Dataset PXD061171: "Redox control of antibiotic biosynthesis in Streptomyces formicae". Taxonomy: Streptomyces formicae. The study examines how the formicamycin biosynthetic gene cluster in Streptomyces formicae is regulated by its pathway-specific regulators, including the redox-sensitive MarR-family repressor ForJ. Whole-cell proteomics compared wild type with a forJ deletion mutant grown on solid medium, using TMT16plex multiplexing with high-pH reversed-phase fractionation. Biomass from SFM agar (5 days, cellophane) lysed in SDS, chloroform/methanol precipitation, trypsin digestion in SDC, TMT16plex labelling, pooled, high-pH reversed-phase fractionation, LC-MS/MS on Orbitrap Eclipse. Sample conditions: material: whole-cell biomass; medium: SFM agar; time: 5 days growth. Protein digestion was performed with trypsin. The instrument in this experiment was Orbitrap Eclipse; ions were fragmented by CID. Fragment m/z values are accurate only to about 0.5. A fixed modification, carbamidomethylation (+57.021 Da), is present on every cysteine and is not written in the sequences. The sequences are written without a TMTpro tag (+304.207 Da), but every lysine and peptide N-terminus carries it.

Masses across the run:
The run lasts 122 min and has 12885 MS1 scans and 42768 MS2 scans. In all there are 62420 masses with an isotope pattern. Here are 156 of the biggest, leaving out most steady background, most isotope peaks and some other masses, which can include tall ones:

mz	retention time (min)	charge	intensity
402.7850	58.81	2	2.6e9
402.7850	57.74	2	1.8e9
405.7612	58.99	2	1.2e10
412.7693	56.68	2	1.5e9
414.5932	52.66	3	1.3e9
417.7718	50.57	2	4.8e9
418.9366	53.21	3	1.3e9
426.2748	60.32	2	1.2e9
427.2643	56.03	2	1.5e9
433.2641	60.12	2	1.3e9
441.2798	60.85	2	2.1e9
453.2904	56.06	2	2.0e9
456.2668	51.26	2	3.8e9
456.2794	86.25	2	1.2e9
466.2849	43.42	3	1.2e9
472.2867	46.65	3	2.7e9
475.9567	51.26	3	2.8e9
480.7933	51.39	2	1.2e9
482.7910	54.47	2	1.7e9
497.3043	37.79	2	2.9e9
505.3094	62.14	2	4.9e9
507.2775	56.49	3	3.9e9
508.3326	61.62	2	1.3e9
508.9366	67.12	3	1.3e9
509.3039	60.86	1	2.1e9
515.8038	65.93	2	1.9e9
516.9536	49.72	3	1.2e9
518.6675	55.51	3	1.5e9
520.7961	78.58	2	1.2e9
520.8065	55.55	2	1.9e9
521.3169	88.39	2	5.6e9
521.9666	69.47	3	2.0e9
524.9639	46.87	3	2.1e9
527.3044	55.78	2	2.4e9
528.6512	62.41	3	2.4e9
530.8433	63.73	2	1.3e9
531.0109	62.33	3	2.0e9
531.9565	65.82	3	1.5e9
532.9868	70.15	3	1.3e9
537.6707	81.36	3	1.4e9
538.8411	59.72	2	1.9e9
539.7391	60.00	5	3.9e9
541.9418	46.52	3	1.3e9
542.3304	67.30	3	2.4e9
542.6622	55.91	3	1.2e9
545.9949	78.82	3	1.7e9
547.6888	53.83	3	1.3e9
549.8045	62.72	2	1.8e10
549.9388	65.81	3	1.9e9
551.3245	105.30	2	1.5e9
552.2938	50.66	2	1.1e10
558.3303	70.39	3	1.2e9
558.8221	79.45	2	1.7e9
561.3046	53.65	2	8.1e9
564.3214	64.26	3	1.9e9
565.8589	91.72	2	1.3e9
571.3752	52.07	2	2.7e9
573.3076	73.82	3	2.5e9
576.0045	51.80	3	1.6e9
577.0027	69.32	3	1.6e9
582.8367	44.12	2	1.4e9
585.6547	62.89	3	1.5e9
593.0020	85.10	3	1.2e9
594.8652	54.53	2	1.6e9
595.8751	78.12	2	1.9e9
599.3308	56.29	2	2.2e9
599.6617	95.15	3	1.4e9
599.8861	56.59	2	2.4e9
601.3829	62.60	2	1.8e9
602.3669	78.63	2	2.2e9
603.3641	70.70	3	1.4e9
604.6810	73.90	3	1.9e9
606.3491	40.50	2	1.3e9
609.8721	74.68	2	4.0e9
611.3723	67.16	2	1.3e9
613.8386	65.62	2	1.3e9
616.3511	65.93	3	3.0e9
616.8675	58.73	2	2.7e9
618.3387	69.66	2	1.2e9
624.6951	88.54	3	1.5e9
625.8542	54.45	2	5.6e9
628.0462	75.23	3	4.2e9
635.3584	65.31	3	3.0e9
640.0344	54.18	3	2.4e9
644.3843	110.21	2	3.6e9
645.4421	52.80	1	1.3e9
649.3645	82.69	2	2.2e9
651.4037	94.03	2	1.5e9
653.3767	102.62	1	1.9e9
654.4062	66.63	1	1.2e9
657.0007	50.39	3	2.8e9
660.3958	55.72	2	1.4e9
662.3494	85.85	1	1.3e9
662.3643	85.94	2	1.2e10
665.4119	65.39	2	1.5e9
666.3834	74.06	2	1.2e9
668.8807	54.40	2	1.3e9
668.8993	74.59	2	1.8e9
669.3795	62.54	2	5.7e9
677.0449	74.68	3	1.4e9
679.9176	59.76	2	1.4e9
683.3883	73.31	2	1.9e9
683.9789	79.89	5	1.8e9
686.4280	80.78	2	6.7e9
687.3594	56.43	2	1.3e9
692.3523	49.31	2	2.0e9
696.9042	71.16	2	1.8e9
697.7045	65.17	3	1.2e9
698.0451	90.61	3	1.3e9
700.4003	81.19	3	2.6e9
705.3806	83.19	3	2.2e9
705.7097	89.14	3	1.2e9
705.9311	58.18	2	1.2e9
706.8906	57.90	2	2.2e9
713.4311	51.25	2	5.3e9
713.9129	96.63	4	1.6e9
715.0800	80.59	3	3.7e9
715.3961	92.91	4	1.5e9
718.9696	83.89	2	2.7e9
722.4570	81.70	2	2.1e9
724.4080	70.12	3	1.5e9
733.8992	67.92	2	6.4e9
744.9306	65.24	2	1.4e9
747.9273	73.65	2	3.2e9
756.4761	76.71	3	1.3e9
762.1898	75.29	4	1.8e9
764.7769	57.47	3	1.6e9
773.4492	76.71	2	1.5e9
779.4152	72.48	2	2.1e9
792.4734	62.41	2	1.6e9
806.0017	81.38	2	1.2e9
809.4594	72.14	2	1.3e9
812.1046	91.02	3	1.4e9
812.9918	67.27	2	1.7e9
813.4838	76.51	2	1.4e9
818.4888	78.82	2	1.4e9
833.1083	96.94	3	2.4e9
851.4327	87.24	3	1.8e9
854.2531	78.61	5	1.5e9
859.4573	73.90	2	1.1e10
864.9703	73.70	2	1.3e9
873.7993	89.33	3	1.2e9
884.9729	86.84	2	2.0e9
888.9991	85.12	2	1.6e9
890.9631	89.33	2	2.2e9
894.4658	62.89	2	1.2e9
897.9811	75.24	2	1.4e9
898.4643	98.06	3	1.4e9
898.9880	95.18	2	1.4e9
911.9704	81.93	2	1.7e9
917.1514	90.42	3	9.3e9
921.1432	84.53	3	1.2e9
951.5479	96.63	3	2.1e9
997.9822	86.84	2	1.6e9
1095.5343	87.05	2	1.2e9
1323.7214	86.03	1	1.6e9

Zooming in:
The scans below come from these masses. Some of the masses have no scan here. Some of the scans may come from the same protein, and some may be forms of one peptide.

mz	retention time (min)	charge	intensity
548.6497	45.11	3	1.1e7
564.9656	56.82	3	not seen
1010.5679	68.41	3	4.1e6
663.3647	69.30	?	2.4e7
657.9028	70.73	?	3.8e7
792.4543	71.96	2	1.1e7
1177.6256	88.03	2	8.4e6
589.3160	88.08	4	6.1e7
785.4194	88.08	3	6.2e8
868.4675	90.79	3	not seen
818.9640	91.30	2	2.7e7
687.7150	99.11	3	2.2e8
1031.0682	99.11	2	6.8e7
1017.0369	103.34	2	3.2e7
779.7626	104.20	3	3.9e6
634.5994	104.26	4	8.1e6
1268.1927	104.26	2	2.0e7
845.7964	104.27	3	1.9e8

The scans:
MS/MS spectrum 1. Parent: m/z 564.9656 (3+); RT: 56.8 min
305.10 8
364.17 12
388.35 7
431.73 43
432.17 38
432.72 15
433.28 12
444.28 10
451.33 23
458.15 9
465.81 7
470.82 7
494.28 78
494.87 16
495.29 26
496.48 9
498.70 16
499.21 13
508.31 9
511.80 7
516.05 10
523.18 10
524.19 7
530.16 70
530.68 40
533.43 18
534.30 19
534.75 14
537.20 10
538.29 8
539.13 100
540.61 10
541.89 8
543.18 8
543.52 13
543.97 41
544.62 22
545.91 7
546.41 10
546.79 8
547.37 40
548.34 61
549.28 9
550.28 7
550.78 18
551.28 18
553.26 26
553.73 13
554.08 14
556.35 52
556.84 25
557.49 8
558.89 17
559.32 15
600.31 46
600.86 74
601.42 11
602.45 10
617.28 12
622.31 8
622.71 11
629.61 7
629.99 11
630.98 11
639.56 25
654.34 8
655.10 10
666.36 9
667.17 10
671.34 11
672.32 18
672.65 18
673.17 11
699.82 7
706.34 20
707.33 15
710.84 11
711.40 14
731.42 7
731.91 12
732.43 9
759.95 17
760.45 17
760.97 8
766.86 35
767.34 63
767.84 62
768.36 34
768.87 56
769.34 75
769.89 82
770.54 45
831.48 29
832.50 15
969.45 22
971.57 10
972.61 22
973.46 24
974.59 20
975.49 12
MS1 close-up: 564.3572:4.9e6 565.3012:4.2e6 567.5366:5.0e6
Fragment matches:
y4	494.28
y5++	305.10
y6	706.34
y7++	431.73
y9++	539.13
b2	546.41
b3	617.28
b5	831.48
b7++	543.18
b8++	600.31
b10++	731.42
b11++	759.95
b5 M+1	832.50
Proposed sequence: QIAVDRPDMMGR [0.99]
From: ATP-dependent zinc metalloprotease FtsH (ftsH, A0A291QCN8)

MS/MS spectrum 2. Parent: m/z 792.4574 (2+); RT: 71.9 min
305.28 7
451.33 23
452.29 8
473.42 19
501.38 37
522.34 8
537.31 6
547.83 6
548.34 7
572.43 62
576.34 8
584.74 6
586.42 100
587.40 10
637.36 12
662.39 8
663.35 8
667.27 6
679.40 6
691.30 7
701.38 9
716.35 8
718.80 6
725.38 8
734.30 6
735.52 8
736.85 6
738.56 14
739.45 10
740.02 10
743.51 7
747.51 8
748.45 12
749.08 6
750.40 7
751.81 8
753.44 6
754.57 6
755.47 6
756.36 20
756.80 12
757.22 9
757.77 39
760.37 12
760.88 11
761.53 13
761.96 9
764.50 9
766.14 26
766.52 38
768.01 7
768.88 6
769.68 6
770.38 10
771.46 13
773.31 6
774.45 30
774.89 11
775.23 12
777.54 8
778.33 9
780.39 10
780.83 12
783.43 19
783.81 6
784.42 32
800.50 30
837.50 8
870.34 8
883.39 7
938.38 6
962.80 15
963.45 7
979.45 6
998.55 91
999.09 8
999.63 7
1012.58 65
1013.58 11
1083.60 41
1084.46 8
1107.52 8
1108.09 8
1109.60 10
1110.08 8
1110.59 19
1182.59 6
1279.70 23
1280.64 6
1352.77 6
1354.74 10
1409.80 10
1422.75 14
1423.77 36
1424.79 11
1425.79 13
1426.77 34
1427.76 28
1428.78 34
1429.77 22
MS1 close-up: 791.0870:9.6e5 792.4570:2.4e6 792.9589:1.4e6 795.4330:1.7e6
Fragment matches:
y6	586.42
y7	701.38
y8	800.50
y10	1012.58
y11	1083.60
y12	1182.59
b2	501.38
b3	572.43
b5	784.42
b7	998.55
b12	1409.80
b5-H2O	766.52
a2 or y5	473.42
y6 M+1	587.40
y10 M+1	1013.58
y11 M+1	1084.46
Proposed sequence: PVAPDVDLGAVAR [0.99]
From: ATP-dependent zinc metalloprotease FtsH (ftsH, A0A291QCN8)

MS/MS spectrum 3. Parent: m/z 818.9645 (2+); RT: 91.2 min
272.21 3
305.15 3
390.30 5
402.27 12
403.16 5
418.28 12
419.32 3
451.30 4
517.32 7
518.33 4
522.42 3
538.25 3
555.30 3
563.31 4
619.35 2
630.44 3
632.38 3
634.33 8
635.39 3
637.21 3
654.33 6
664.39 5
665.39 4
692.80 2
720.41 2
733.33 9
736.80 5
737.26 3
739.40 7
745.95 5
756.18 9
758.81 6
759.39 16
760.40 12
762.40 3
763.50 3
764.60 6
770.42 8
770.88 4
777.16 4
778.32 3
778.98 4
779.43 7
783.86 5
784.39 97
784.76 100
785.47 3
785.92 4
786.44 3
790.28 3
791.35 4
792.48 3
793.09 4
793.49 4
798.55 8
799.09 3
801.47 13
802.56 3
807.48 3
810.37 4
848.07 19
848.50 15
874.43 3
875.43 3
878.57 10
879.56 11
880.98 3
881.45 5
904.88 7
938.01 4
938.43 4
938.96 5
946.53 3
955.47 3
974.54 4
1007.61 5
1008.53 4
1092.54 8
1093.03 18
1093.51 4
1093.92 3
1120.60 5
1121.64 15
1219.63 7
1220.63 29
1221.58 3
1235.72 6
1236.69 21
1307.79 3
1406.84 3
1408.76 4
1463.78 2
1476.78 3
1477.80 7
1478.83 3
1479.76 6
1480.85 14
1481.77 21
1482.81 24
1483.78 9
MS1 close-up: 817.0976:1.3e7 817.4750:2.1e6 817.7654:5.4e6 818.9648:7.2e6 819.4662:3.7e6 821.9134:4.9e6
Fragment matches:
y4	402.27
y6	630.44
y7	759.39
y8	874.43
y11	1219.63
b1	418.28
b3	664.39
b4	763.50
b5	878.57
b6	1007.61
b8	1235.72
y9-H2O	955.47
a1	390.30
b1 M+1	419.32
Proposed sequence: IVFVDEIDAVGR [0.90]
From: ATP-dependent zinc metalloprotease FtsH (ftsH, A0A291QCN8)

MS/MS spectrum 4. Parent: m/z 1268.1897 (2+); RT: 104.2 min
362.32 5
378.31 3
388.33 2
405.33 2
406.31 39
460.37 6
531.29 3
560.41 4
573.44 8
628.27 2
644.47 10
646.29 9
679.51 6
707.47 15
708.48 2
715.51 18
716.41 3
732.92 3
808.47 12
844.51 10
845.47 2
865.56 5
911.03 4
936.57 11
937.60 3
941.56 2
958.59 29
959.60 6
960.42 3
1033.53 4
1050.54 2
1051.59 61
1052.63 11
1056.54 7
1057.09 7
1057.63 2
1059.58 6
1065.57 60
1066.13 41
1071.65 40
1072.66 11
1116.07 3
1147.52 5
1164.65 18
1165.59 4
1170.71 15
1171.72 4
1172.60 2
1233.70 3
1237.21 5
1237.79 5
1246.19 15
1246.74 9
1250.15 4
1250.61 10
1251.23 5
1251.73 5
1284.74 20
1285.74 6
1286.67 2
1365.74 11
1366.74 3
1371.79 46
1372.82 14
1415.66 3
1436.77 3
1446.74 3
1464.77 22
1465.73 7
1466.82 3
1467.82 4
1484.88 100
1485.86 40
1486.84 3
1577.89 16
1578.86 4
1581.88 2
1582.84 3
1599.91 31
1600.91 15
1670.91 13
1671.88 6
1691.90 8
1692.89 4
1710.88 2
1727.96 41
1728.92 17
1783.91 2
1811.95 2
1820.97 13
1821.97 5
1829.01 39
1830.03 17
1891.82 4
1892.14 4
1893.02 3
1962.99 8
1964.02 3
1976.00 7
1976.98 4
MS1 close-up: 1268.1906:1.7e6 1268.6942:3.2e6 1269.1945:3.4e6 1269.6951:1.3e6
Fragment matches:
y4	460.37
y5	573.44
y6	644.47
y7	715.51
y8	844.51
y9	958.59
y10	1071.65
y11	1170.71
y12	1284.74
y13	1371.79
y14	1484.88
y15	1599.91
y16	1670.91
y17	1727.96
y18	1829.01
y19	1976.00
y21++	1065.57
b1	406.31
b3	560.41
b4	707.47
b5	808.47
b6	865.56
b7	936.57
b8	1051.59
b9	1164.65
b10	1251.73
b11	1365.74
b12	1464.77
b13	1577.89
b14	1691.90
b15	1820.97
b16	1892.14
b17	1962.99
y9-NH3	941.56
y14-NH3	1467.82
y15-H2O	1581.88
y15-NH3	1582.84
y17-NH3	1710.88
y18-NH3	1811.95
b8-H2O	1033.53
b10-H2O	1233.70
b12-H2O	1446.74
a1	378.31
a4	679.51
a12	1436.77
b4 M+1	708.48
y7 M+1	716.41
y8 M+1	845.47
b7 M+1	937.60
y9 M+1	959.60
b8 M+1	1052.63
y10 M+1	1072.66
b9 M+1	1165.59
y11 M+1	1171.72
y12 M+1	1285.74
b11 M+1	1366.74
y13 M+1	1372.82
b12 M+1	1465.73
y14 M+1	1485.86
b13 M+1	1578.86
y15 M+1	1600.91
y16 M+1	1671.88
b14 M+1	1692.89
y17 M+1	1728.92
b15 M+1	1821.97
y18 M+1	1830.03
b16 M+1	1893.02
b17 M+1	1964.02
y19 M+1	1976.98
Proposed sequence: TPGFTGADLSNVLNEAALLTAR [0.99]
From: ATP-dependent zinc metalloprotease FtsH (ftsH, A0A291QCN8)

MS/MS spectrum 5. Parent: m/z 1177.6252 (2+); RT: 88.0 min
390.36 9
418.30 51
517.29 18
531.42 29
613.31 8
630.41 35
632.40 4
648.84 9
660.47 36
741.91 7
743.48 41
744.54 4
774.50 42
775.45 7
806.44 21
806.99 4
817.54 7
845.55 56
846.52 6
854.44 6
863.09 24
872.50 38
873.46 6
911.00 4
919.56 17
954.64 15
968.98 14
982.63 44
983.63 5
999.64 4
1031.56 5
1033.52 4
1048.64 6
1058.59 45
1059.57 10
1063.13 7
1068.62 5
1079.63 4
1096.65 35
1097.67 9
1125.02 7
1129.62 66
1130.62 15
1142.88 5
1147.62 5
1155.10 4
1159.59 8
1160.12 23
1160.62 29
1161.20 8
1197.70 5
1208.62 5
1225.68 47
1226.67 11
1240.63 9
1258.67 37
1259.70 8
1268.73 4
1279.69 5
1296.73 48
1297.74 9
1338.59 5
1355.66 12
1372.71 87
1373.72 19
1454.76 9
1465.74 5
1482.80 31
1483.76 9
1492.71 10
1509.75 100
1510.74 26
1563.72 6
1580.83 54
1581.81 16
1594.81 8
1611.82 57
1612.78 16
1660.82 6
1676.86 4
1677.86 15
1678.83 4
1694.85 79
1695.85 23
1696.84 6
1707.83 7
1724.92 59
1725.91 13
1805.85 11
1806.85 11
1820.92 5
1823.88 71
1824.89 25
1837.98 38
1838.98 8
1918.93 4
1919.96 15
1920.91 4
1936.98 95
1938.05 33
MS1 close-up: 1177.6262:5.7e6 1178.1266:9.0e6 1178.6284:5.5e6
Fragment matches:
y4	517.29
y5	630.41
y6	743.48
y7	872.50
y8	1058.59
y9	1129.62
y10	1258.67
y11	1372.71
y12	1509.75
y13	1580.83
y14	1694.85
y15	1823.88
y16	1936.98
b2	531.42
b3	660.47
b4	774.50
b5	845.55
b6	982.63
b7	1096.65
b8	1225.68
b9	1296.73
b9++	648.84
b10	1482.80
b10++	741.91
b11	1611.82
b11++	806.44
b12	1724.92
b12++	863.09
b13	1837.98
b13++	919.56
y10-H2O	1240.63
y11-NH3	1355.66
y12-NH3	1492.71
y13-NH3	1563.72
y14-H2O	1676.86
y14-NH3	1677.86
y15-H2O	1805.85
y16-H2O	1918.93
b7-NH3	1079.63
b8-NH3	1208.62
b9-NH3	1279.69
b10-NH3	1465.74
b11-NH3	1594.81
b12-NH3	1707.83
b13-NH3	1820.92
a1	390.36
a3	632.40
a5	817.54
a6	954.64
a7	1068.62
a8	1197.70
a9	1268.73
a10	1454.76
b1 or y3	418.30
y16++ or b14++	968.98
y16-NH3 or b14-NH3	1919.96
y6 M+1	744.54
b4 M+1	775.45
b5 M+1	846.52
y7 M+1	873.46
b6 M+1	983.63
y8 M+1	1059.57
b7 M+1	1097.67
y9 M+1	1130.62
b8 M+1	1226.67
y10 M+1	1259.70
b9 M+1	1297.74
y11 M+1	1373.72
b10 M+1	1483.76
y12 M+1	1510.74
y13 M+1	1581.81
b11 M+1	1612.78
y14-NH3 M+1	1678.83
y14 M+1	1695.85
b12 M+1	1725.91
y15 M+1	1824.89
b13 M+1	1838.98
y16 M+1	1938.05
Proposed sequence: LIENAHNEAWEILVENR [0.99]
From: ATP-dependent zinc metalloprotease FtsH (ftsH, A0A291QCN8)

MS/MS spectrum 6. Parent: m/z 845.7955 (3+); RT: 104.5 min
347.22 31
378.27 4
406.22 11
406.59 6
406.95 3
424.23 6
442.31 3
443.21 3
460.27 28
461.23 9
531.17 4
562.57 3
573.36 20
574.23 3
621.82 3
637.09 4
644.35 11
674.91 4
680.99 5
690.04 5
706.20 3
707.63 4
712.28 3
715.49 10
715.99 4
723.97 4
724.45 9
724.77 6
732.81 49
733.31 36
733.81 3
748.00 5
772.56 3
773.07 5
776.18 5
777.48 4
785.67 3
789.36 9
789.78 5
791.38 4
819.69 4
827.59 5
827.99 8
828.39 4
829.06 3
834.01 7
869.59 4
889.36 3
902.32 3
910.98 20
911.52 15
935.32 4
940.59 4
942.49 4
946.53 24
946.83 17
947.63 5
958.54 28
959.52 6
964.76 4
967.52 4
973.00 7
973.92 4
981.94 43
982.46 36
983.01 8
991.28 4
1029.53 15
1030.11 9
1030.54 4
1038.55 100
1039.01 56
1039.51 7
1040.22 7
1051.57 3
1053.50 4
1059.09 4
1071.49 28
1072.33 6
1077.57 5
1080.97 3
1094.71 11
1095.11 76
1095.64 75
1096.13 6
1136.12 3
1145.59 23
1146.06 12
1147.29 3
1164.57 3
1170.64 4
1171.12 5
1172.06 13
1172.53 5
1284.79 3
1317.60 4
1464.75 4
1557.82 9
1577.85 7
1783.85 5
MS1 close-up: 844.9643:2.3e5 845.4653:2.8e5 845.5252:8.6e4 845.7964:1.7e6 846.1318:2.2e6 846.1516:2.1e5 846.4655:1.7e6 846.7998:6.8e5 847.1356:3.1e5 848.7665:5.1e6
Same neutral mass as scan 4, in a different charge state and at about the same time. The peaks in common include scan 4's y4, y5, y6, y7, y9, y10, y11 and y12.
Fragment matches:
y3	347.22
y4	460.27
y5	573.36
y6	644.35
y7	715.49
y9	958.54
y10	1071.49
y11	1170.64
y12	1284.79
b1	406.22
b8	1051.57
b9	1164.57
b12	1464.75
b12++	732.81
b13	1577.85
b13++	789.36
b15++	910.98
b16++	946.53
b17++	981.94
b18++	1038.55
b19++	1095.11
b20++	1145.59
y4-H2O	442.31
y9-H2O	940.59
b17-H2O++	973.00
b18-H2O++	1029.53
b21-H2O++	1172.06
a1	378.27
y4 M+1	461.23
y5 M+1	574.23
y9 M+1	959.52
y10 M+1	1072.33
Proposed sequence: TPGFTGADLSNVLNEAALLTAR [0.90]
From: ATP-dependent zinc metalloprotease FtsH (ftsH, A0A291QCN8)

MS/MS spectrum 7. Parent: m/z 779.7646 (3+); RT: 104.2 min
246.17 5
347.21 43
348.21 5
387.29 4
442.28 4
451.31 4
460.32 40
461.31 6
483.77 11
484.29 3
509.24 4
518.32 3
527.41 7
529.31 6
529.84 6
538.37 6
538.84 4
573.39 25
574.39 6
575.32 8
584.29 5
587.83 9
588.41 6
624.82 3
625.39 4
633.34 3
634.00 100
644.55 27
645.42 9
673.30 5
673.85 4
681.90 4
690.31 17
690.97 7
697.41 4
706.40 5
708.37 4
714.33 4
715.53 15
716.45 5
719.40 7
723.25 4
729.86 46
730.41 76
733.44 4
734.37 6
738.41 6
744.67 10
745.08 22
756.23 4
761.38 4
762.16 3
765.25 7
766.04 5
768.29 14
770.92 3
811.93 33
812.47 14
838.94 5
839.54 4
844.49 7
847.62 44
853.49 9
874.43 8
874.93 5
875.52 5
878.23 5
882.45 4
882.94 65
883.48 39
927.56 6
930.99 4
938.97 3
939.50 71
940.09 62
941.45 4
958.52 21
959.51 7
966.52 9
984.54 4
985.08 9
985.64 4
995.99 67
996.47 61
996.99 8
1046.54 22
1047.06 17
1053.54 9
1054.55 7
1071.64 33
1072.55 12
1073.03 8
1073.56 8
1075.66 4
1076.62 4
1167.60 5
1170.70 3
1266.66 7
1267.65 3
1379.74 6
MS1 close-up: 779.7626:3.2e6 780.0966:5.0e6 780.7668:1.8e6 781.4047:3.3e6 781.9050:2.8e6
Against scan 6, this peptide measures about 198.09 Da lighter. Recurring here: that scan's y3, y4, y5, y6, y7, y9, y10 and y11. Moved by the same mass, divided by the ion's charge: that scan's b8 to 853.49 (b6 here), b9 to 966.52 (b7 here), b12 to 1266.66 (b10 here), b12++ to 634.00 (b10++ here), b13 to 1379.74 (b11 here).
Fragment matches:
y2	246.17
y3	347.21
y4	460.32
y5	573.39
y6	644.55
y7	715.53
y8	844.49
y9	958.52
y10	1071.64
y11	1170.70
b2	509.24
b5	738.41
b6	853.49
b7	966.52
b7++	483.77
b8	1053.54
b9	1167.60
b10	1266.66
b10++	634.00
b11	1379.74
b11++	690.31
b13++	811.93
b14++	847.62
b15++	882.94
b16++	939.50
b17++	995.99
b18++	1046.54
y4-H2O	442.28
y7-H2O	697.41
b19-H2O++	1073.03
y4 M+1	461.31
y5 M+1	574.39
y6 M+1	645.42
y7 M+1	716.45
y9 M+1	959.51
b8 M+1	1054.55
y10 M+1	1072.55
b10 M+1	1267.65
Proposed sequence: GFTGADLSNVLNEAALLTAR [0.99]
From: ATP-dependent zinc metalloprotease FtsH (ftsH, A0A291QCN8)

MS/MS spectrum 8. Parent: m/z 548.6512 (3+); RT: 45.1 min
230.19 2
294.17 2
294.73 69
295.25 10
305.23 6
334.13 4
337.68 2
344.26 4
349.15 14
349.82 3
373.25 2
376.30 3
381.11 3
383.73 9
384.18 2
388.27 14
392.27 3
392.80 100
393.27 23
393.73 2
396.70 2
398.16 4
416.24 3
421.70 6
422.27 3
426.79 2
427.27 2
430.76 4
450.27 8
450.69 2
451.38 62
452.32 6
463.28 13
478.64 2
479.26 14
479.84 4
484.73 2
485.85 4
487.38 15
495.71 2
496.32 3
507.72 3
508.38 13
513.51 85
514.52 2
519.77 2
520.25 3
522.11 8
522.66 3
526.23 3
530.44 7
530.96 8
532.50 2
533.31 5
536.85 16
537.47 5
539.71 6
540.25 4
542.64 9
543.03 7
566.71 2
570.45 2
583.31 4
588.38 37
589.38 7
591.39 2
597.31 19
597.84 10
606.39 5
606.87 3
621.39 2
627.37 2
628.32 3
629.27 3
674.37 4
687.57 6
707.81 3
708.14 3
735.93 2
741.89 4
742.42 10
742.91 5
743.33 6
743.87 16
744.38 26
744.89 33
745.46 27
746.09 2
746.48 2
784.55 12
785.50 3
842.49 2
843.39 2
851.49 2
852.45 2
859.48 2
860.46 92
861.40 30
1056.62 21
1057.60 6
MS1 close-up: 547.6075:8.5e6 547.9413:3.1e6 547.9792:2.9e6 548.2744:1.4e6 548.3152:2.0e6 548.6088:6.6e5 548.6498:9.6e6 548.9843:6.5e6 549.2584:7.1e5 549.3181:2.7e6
Fragment matches:
y1	451.38
y2	588.38
y2++	294.73
y3	687.57
y4	784.55
y4++	392.80
y5++	450.27
y6++	485.85
b1	376.30
b2	463.28
b4	674.37
b5	745.46
b5++	373.25
b6	860.46
b6++	430.76
b7++	479.26
b8	1056.62
b9++	597.31
y2-H2O	570.45
y1 M+1	452.32
y2 M+1	589.38
y4 M+1	785.50
b6 M+1	861.40
b8 M+1	1057.60
Proposed sequence: ASPNADPVHK [0.99]
From: ATP-dependent zinc metalloprotease FtsH (ftsH, A0A291QCN8)

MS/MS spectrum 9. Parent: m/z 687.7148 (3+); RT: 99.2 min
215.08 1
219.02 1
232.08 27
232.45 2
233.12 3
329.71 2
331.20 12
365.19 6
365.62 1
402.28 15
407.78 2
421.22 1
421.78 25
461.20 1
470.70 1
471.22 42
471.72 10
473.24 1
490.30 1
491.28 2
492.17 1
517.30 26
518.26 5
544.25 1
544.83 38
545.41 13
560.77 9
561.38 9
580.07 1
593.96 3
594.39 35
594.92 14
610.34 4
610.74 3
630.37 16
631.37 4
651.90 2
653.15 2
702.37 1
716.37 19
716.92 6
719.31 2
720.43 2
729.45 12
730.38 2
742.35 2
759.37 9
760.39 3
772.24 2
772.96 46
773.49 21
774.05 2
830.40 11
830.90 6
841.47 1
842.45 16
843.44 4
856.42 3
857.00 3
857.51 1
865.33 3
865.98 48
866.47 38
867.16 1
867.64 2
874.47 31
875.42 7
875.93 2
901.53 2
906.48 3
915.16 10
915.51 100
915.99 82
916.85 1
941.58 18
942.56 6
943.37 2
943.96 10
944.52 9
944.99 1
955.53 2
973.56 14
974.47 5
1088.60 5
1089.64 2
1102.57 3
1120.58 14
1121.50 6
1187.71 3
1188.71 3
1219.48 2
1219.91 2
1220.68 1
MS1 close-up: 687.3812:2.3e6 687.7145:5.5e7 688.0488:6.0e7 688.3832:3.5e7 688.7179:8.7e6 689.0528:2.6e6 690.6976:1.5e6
Relative to scan 3, the neutral mass is about 424.21 Da heavier. Recurring here: scan 3's y4, y6, y7 and y8. Moved by the same mass: scan 3's b1 to 842.45 (b6 here), b3 to 1088.60 (b8 here), b4 to 1187.71 (b9 here).
Fragment matches:
y2	232.08
y3	331.20
y4	402.28
y5	517.30
y6	630.37
y7	759.37
y8	874.47
y9	973.56
y10	1120.58
y10++	560.77
y11++	610.34
b3	561.38
b4++	329.71
b5	729.45
b5++	365.19
b6	842.45
b6++	421.78
b7	941.58
b8	1088.60
b8++	544.83
b9	1187.71
b9++	594.39
b11++	716.37
b12++	772.96
b13++	830.40
b14++	865.98
b15++	915.51
b16++	943.96
y8-H2O	856.42
y10-H2O	1102.57
b14-H2O++	857.00
b15-H2O++	906.48
y5 M+1	518.26
y6 M+1	631.37
b5 M+1	730.38
y7 M+1	760.39
y8 M+1	875.42
b7 M+1	942.56
y9 M+1	974.47
b8 M+1	1089.64
y10 M+1	1121.50
b9 M+1	1188.71
Proposed sequence: ANAPAIVFVDEIDAVGR [0.99]
From: ATP-dependent zinc metalloprotease FtsH (ftsH, A0A291QCN8)

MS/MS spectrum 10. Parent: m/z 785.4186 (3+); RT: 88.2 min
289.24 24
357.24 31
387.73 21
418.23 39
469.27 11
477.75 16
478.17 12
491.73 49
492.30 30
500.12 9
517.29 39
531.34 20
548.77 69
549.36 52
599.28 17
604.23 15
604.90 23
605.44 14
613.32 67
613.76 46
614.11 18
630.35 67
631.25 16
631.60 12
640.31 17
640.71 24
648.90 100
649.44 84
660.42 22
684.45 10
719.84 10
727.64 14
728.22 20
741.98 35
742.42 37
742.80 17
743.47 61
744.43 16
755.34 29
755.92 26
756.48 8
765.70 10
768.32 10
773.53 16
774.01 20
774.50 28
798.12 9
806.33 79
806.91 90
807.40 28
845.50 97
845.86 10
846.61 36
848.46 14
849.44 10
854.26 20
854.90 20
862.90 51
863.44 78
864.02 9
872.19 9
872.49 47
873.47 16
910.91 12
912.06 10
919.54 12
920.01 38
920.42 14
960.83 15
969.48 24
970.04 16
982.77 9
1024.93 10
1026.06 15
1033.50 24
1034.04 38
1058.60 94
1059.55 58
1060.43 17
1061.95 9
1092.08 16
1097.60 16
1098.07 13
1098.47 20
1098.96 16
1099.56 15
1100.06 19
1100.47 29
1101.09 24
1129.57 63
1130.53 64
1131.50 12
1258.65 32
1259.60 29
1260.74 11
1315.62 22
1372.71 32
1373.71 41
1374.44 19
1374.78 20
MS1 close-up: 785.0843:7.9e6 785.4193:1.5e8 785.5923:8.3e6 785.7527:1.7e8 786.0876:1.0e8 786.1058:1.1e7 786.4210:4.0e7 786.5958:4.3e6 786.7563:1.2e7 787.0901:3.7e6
Same neutral mass as scan 5, at another charge and at about the same time. Recurring here: scan 5's y4, y5, y6, y7, y8, y9, y10 and y11.
Fragment matches:
y2	289.24
y3	418.23
y4	517.29
y5	630.35
y6	743.47
y7	872.49
y8	1058.60
y9	1129.57
y10	1258.65
y11	1372.71
y12++	755.34
b2	531.34
b3	660.42
b4	774.50
b5	845.50
b6++	491.73
b7++	548.77
b8++	613.32
b9++	648.90
b10++	741.98
b11++	806.33
b12++	863.44
b13++	919.54
b15++	1034.04
y16++ or b14++	969.48
y5 M+1	631.25
y6 M+1	744.43
y7 M+1	873.47
y8 M+1	1059.55
y10 M+1	1259.60
Proposed sequence: LIENAHNEAWEILVENR [0.99]
From: ATP-dependent zinc metalloprotease FtsH (ftsH, A0A291QCN8)

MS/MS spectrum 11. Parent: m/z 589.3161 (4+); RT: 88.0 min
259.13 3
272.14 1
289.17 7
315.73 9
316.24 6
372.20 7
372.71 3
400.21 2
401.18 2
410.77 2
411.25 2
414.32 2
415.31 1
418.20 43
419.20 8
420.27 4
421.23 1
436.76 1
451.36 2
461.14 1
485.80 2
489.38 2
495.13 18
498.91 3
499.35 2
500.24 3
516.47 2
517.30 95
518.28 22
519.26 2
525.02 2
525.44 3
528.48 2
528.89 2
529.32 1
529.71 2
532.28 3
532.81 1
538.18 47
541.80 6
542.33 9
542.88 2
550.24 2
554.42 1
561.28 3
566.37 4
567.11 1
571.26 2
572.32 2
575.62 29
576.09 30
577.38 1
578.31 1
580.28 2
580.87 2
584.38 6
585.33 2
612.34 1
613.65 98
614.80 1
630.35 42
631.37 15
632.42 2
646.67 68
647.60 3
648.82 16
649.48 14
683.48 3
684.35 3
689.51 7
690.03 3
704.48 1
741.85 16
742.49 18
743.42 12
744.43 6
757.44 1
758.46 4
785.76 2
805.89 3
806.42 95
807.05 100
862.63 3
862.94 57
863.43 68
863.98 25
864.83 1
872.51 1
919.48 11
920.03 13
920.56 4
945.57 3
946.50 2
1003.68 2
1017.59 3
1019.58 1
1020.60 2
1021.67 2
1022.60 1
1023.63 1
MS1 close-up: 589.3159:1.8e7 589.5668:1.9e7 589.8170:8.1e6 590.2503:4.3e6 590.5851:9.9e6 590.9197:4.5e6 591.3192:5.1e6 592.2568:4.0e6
The same neutral mass as scan 5, in a different charge state and at about the same time. Shared peaks include scan 5's b9++, b10++, b11++, b12++, b13++, y4, y5 and y6.
Fragment matches:
y2	289.17
y3	418.20
y4	517.30
y4++	259.13
y5	630.35
y5++	315.73
y6	743.42
y6++	372.20
y16+++	646.67
b8++	613.65
b9++	648.82
b10++	741.85
b11++	806.42
b12++	863.43
b13++	919.48
y4-NH3	500.24
y3 M+1	419.20
y4 M+1	518.28
y5 M+1	631.37
y6 M+1	744.43
Proposed sequence: LIENAHNEAWEILVENR [0.99]
From: ATP-dependent zinc metalloprotease FtsH (ftsH, A0A291QCN8)

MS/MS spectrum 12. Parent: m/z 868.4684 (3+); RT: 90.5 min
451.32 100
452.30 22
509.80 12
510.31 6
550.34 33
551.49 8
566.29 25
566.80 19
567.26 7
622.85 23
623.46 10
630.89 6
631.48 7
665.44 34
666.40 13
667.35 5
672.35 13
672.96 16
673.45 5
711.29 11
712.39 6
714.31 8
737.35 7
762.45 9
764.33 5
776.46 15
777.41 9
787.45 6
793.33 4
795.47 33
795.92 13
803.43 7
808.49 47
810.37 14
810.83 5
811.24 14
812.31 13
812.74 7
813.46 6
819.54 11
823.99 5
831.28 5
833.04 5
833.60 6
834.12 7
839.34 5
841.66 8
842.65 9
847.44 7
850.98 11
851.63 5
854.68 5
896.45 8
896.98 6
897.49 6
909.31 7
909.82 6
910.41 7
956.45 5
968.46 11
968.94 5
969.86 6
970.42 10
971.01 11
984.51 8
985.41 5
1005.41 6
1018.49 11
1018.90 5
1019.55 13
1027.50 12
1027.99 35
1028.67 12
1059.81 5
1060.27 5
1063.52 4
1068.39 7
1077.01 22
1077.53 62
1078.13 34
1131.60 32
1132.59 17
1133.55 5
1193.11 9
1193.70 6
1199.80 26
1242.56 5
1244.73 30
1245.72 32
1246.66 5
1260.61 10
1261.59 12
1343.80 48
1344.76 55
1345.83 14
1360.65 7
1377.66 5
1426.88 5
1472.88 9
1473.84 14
Fragment matches:
y1	451.32
y2	550.34
y3	665.44
y6	984.51
y8	1260.61
y8++	630.89
y14++	971.01
b4	776.46
b6++	509.80
b8	1244.73
b8++	622.85
b9	1343.80
b9++	672.35
b10	1472.88
b11++	810.37
b13++	896.45
b15++	1027.99
b16++	1077.53
y4-NH3	795.47
y7++ or b7++	566.29
b6 or b15-H2O++	1018.49
y7 or b7	1131.60
y1 M+1	452.30
y2 M+1	551.49
y3 M+1	666.40
b4 M+1	777.41
y6 M+1	985.41
Proposed sequence: EQTLNQLLVEM(+15.99)DGFDVK [0.99]
From: ATP-dependent zinc metalloprotease FtsH (ftsH, A0A291QCN8)

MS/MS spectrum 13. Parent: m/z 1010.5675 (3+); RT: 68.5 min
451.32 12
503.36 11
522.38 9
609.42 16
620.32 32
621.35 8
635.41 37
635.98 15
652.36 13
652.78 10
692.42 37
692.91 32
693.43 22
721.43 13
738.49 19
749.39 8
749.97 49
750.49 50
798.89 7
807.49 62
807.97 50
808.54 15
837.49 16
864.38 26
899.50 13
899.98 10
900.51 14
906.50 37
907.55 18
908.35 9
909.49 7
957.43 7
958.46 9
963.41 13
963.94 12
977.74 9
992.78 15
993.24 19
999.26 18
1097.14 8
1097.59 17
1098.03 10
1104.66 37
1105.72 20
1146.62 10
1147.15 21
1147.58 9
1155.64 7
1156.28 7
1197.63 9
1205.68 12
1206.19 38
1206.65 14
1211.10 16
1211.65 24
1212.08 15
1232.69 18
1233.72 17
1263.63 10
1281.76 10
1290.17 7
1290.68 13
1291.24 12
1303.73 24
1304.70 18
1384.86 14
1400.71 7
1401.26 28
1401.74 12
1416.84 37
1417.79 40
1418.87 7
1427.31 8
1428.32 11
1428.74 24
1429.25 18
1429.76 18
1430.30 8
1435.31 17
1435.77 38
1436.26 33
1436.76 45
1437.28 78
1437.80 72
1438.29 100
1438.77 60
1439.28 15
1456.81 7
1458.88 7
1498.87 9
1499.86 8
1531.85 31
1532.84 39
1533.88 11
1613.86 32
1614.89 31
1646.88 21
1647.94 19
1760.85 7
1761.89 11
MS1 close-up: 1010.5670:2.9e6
Fragment matches:
y1	451.32
y2	522.38
y3	609.42
y4	738.49
y5	837.49
y6++	635.41
y7	1384.86
y7++	692.91
y9	1613.86
y9++	807.49
y11++	899.50
y12++	963.41
y16++	1155.64
y17++	1205.68
b3	620.32
b4	721.43
b6	906.50
b8	1104.66
b9	1232.69
b10	1303.73
b10++	652.36
b11	1416.84
b14	1760.85
b15++	1097.59
b17++	1211.65
b19++	1290.68
y8++ or a5	750.49
b3 M+1	621.35
b6 M+1	907.55
b8 M+1	1105.72
b9 M+1	1233.72
b10 M+1	1304.70
b11 M+1	1417.79
y9 M+1	1614.89
Proposed sequence: TVDTGQVVQAINDN(+0.98)KVESAK [0.60] / TVDTGQVVQAIN(+0.98)DNKVESAK [0.40]
These differ only in where the modification sits.
From: ATP-dependent zinc metalloprotease FtsH (ftsH, A0A291QCN8)

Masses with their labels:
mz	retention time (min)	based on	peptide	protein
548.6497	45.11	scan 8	ASPNADPVHK	ftsH
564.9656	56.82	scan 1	QIAVDRPDMMGR	ftsH
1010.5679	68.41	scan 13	TVDTGQVVQAINDN(+0.98)KVESAK (site uncertain)	ftsH
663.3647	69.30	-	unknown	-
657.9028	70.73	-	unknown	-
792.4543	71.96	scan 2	PVAPDVDLGAVAR	ftsH
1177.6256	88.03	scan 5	LIENAHNEAWEILVENR	ftsH
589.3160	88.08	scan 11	LIENAHNEAWEILVENR	ftsH
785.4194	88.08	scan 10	LIENAHNEAWEILVENR	ftsH
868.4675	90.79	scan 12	EQTLNQLLVEM(+15.99)DGFDVK	ftsH
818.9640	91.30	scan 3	IVFVDEIDAVGR	ftsH
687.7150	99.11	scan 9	ANAPAIVFVDEIDAVGR	ftsH
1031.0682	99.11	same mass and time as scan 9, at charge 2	ANAPAIVFVDEIDAVGR	ftsH
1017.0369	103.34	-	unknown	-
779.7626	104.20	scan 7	GFTGADLSNVLNEAALLTAR	ftsH
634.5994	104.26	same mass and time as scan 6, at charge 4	TPGFTGADLSNVLNEAALLTAR	ftsH
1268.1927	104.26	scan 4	TPGFTGADLSNVLNEAALLTAR	ftsH
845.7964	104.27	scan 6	TPGFTGADLSNVLNEAALLTAR	ftsH

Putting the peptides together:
- Scans 1, 2, 3, 4, 5, 6, 7, 8, 9, 10, 11, 12 and 13: 10 peptides of ATP-dependent zinc metalloprotease FtsH (ftsH, A0A291QCN8). These scans cover residues 25-44, 250-266, 280-296, 324-335, 347-359, 361-382, 432-441 and 558-574 of its 663 residues.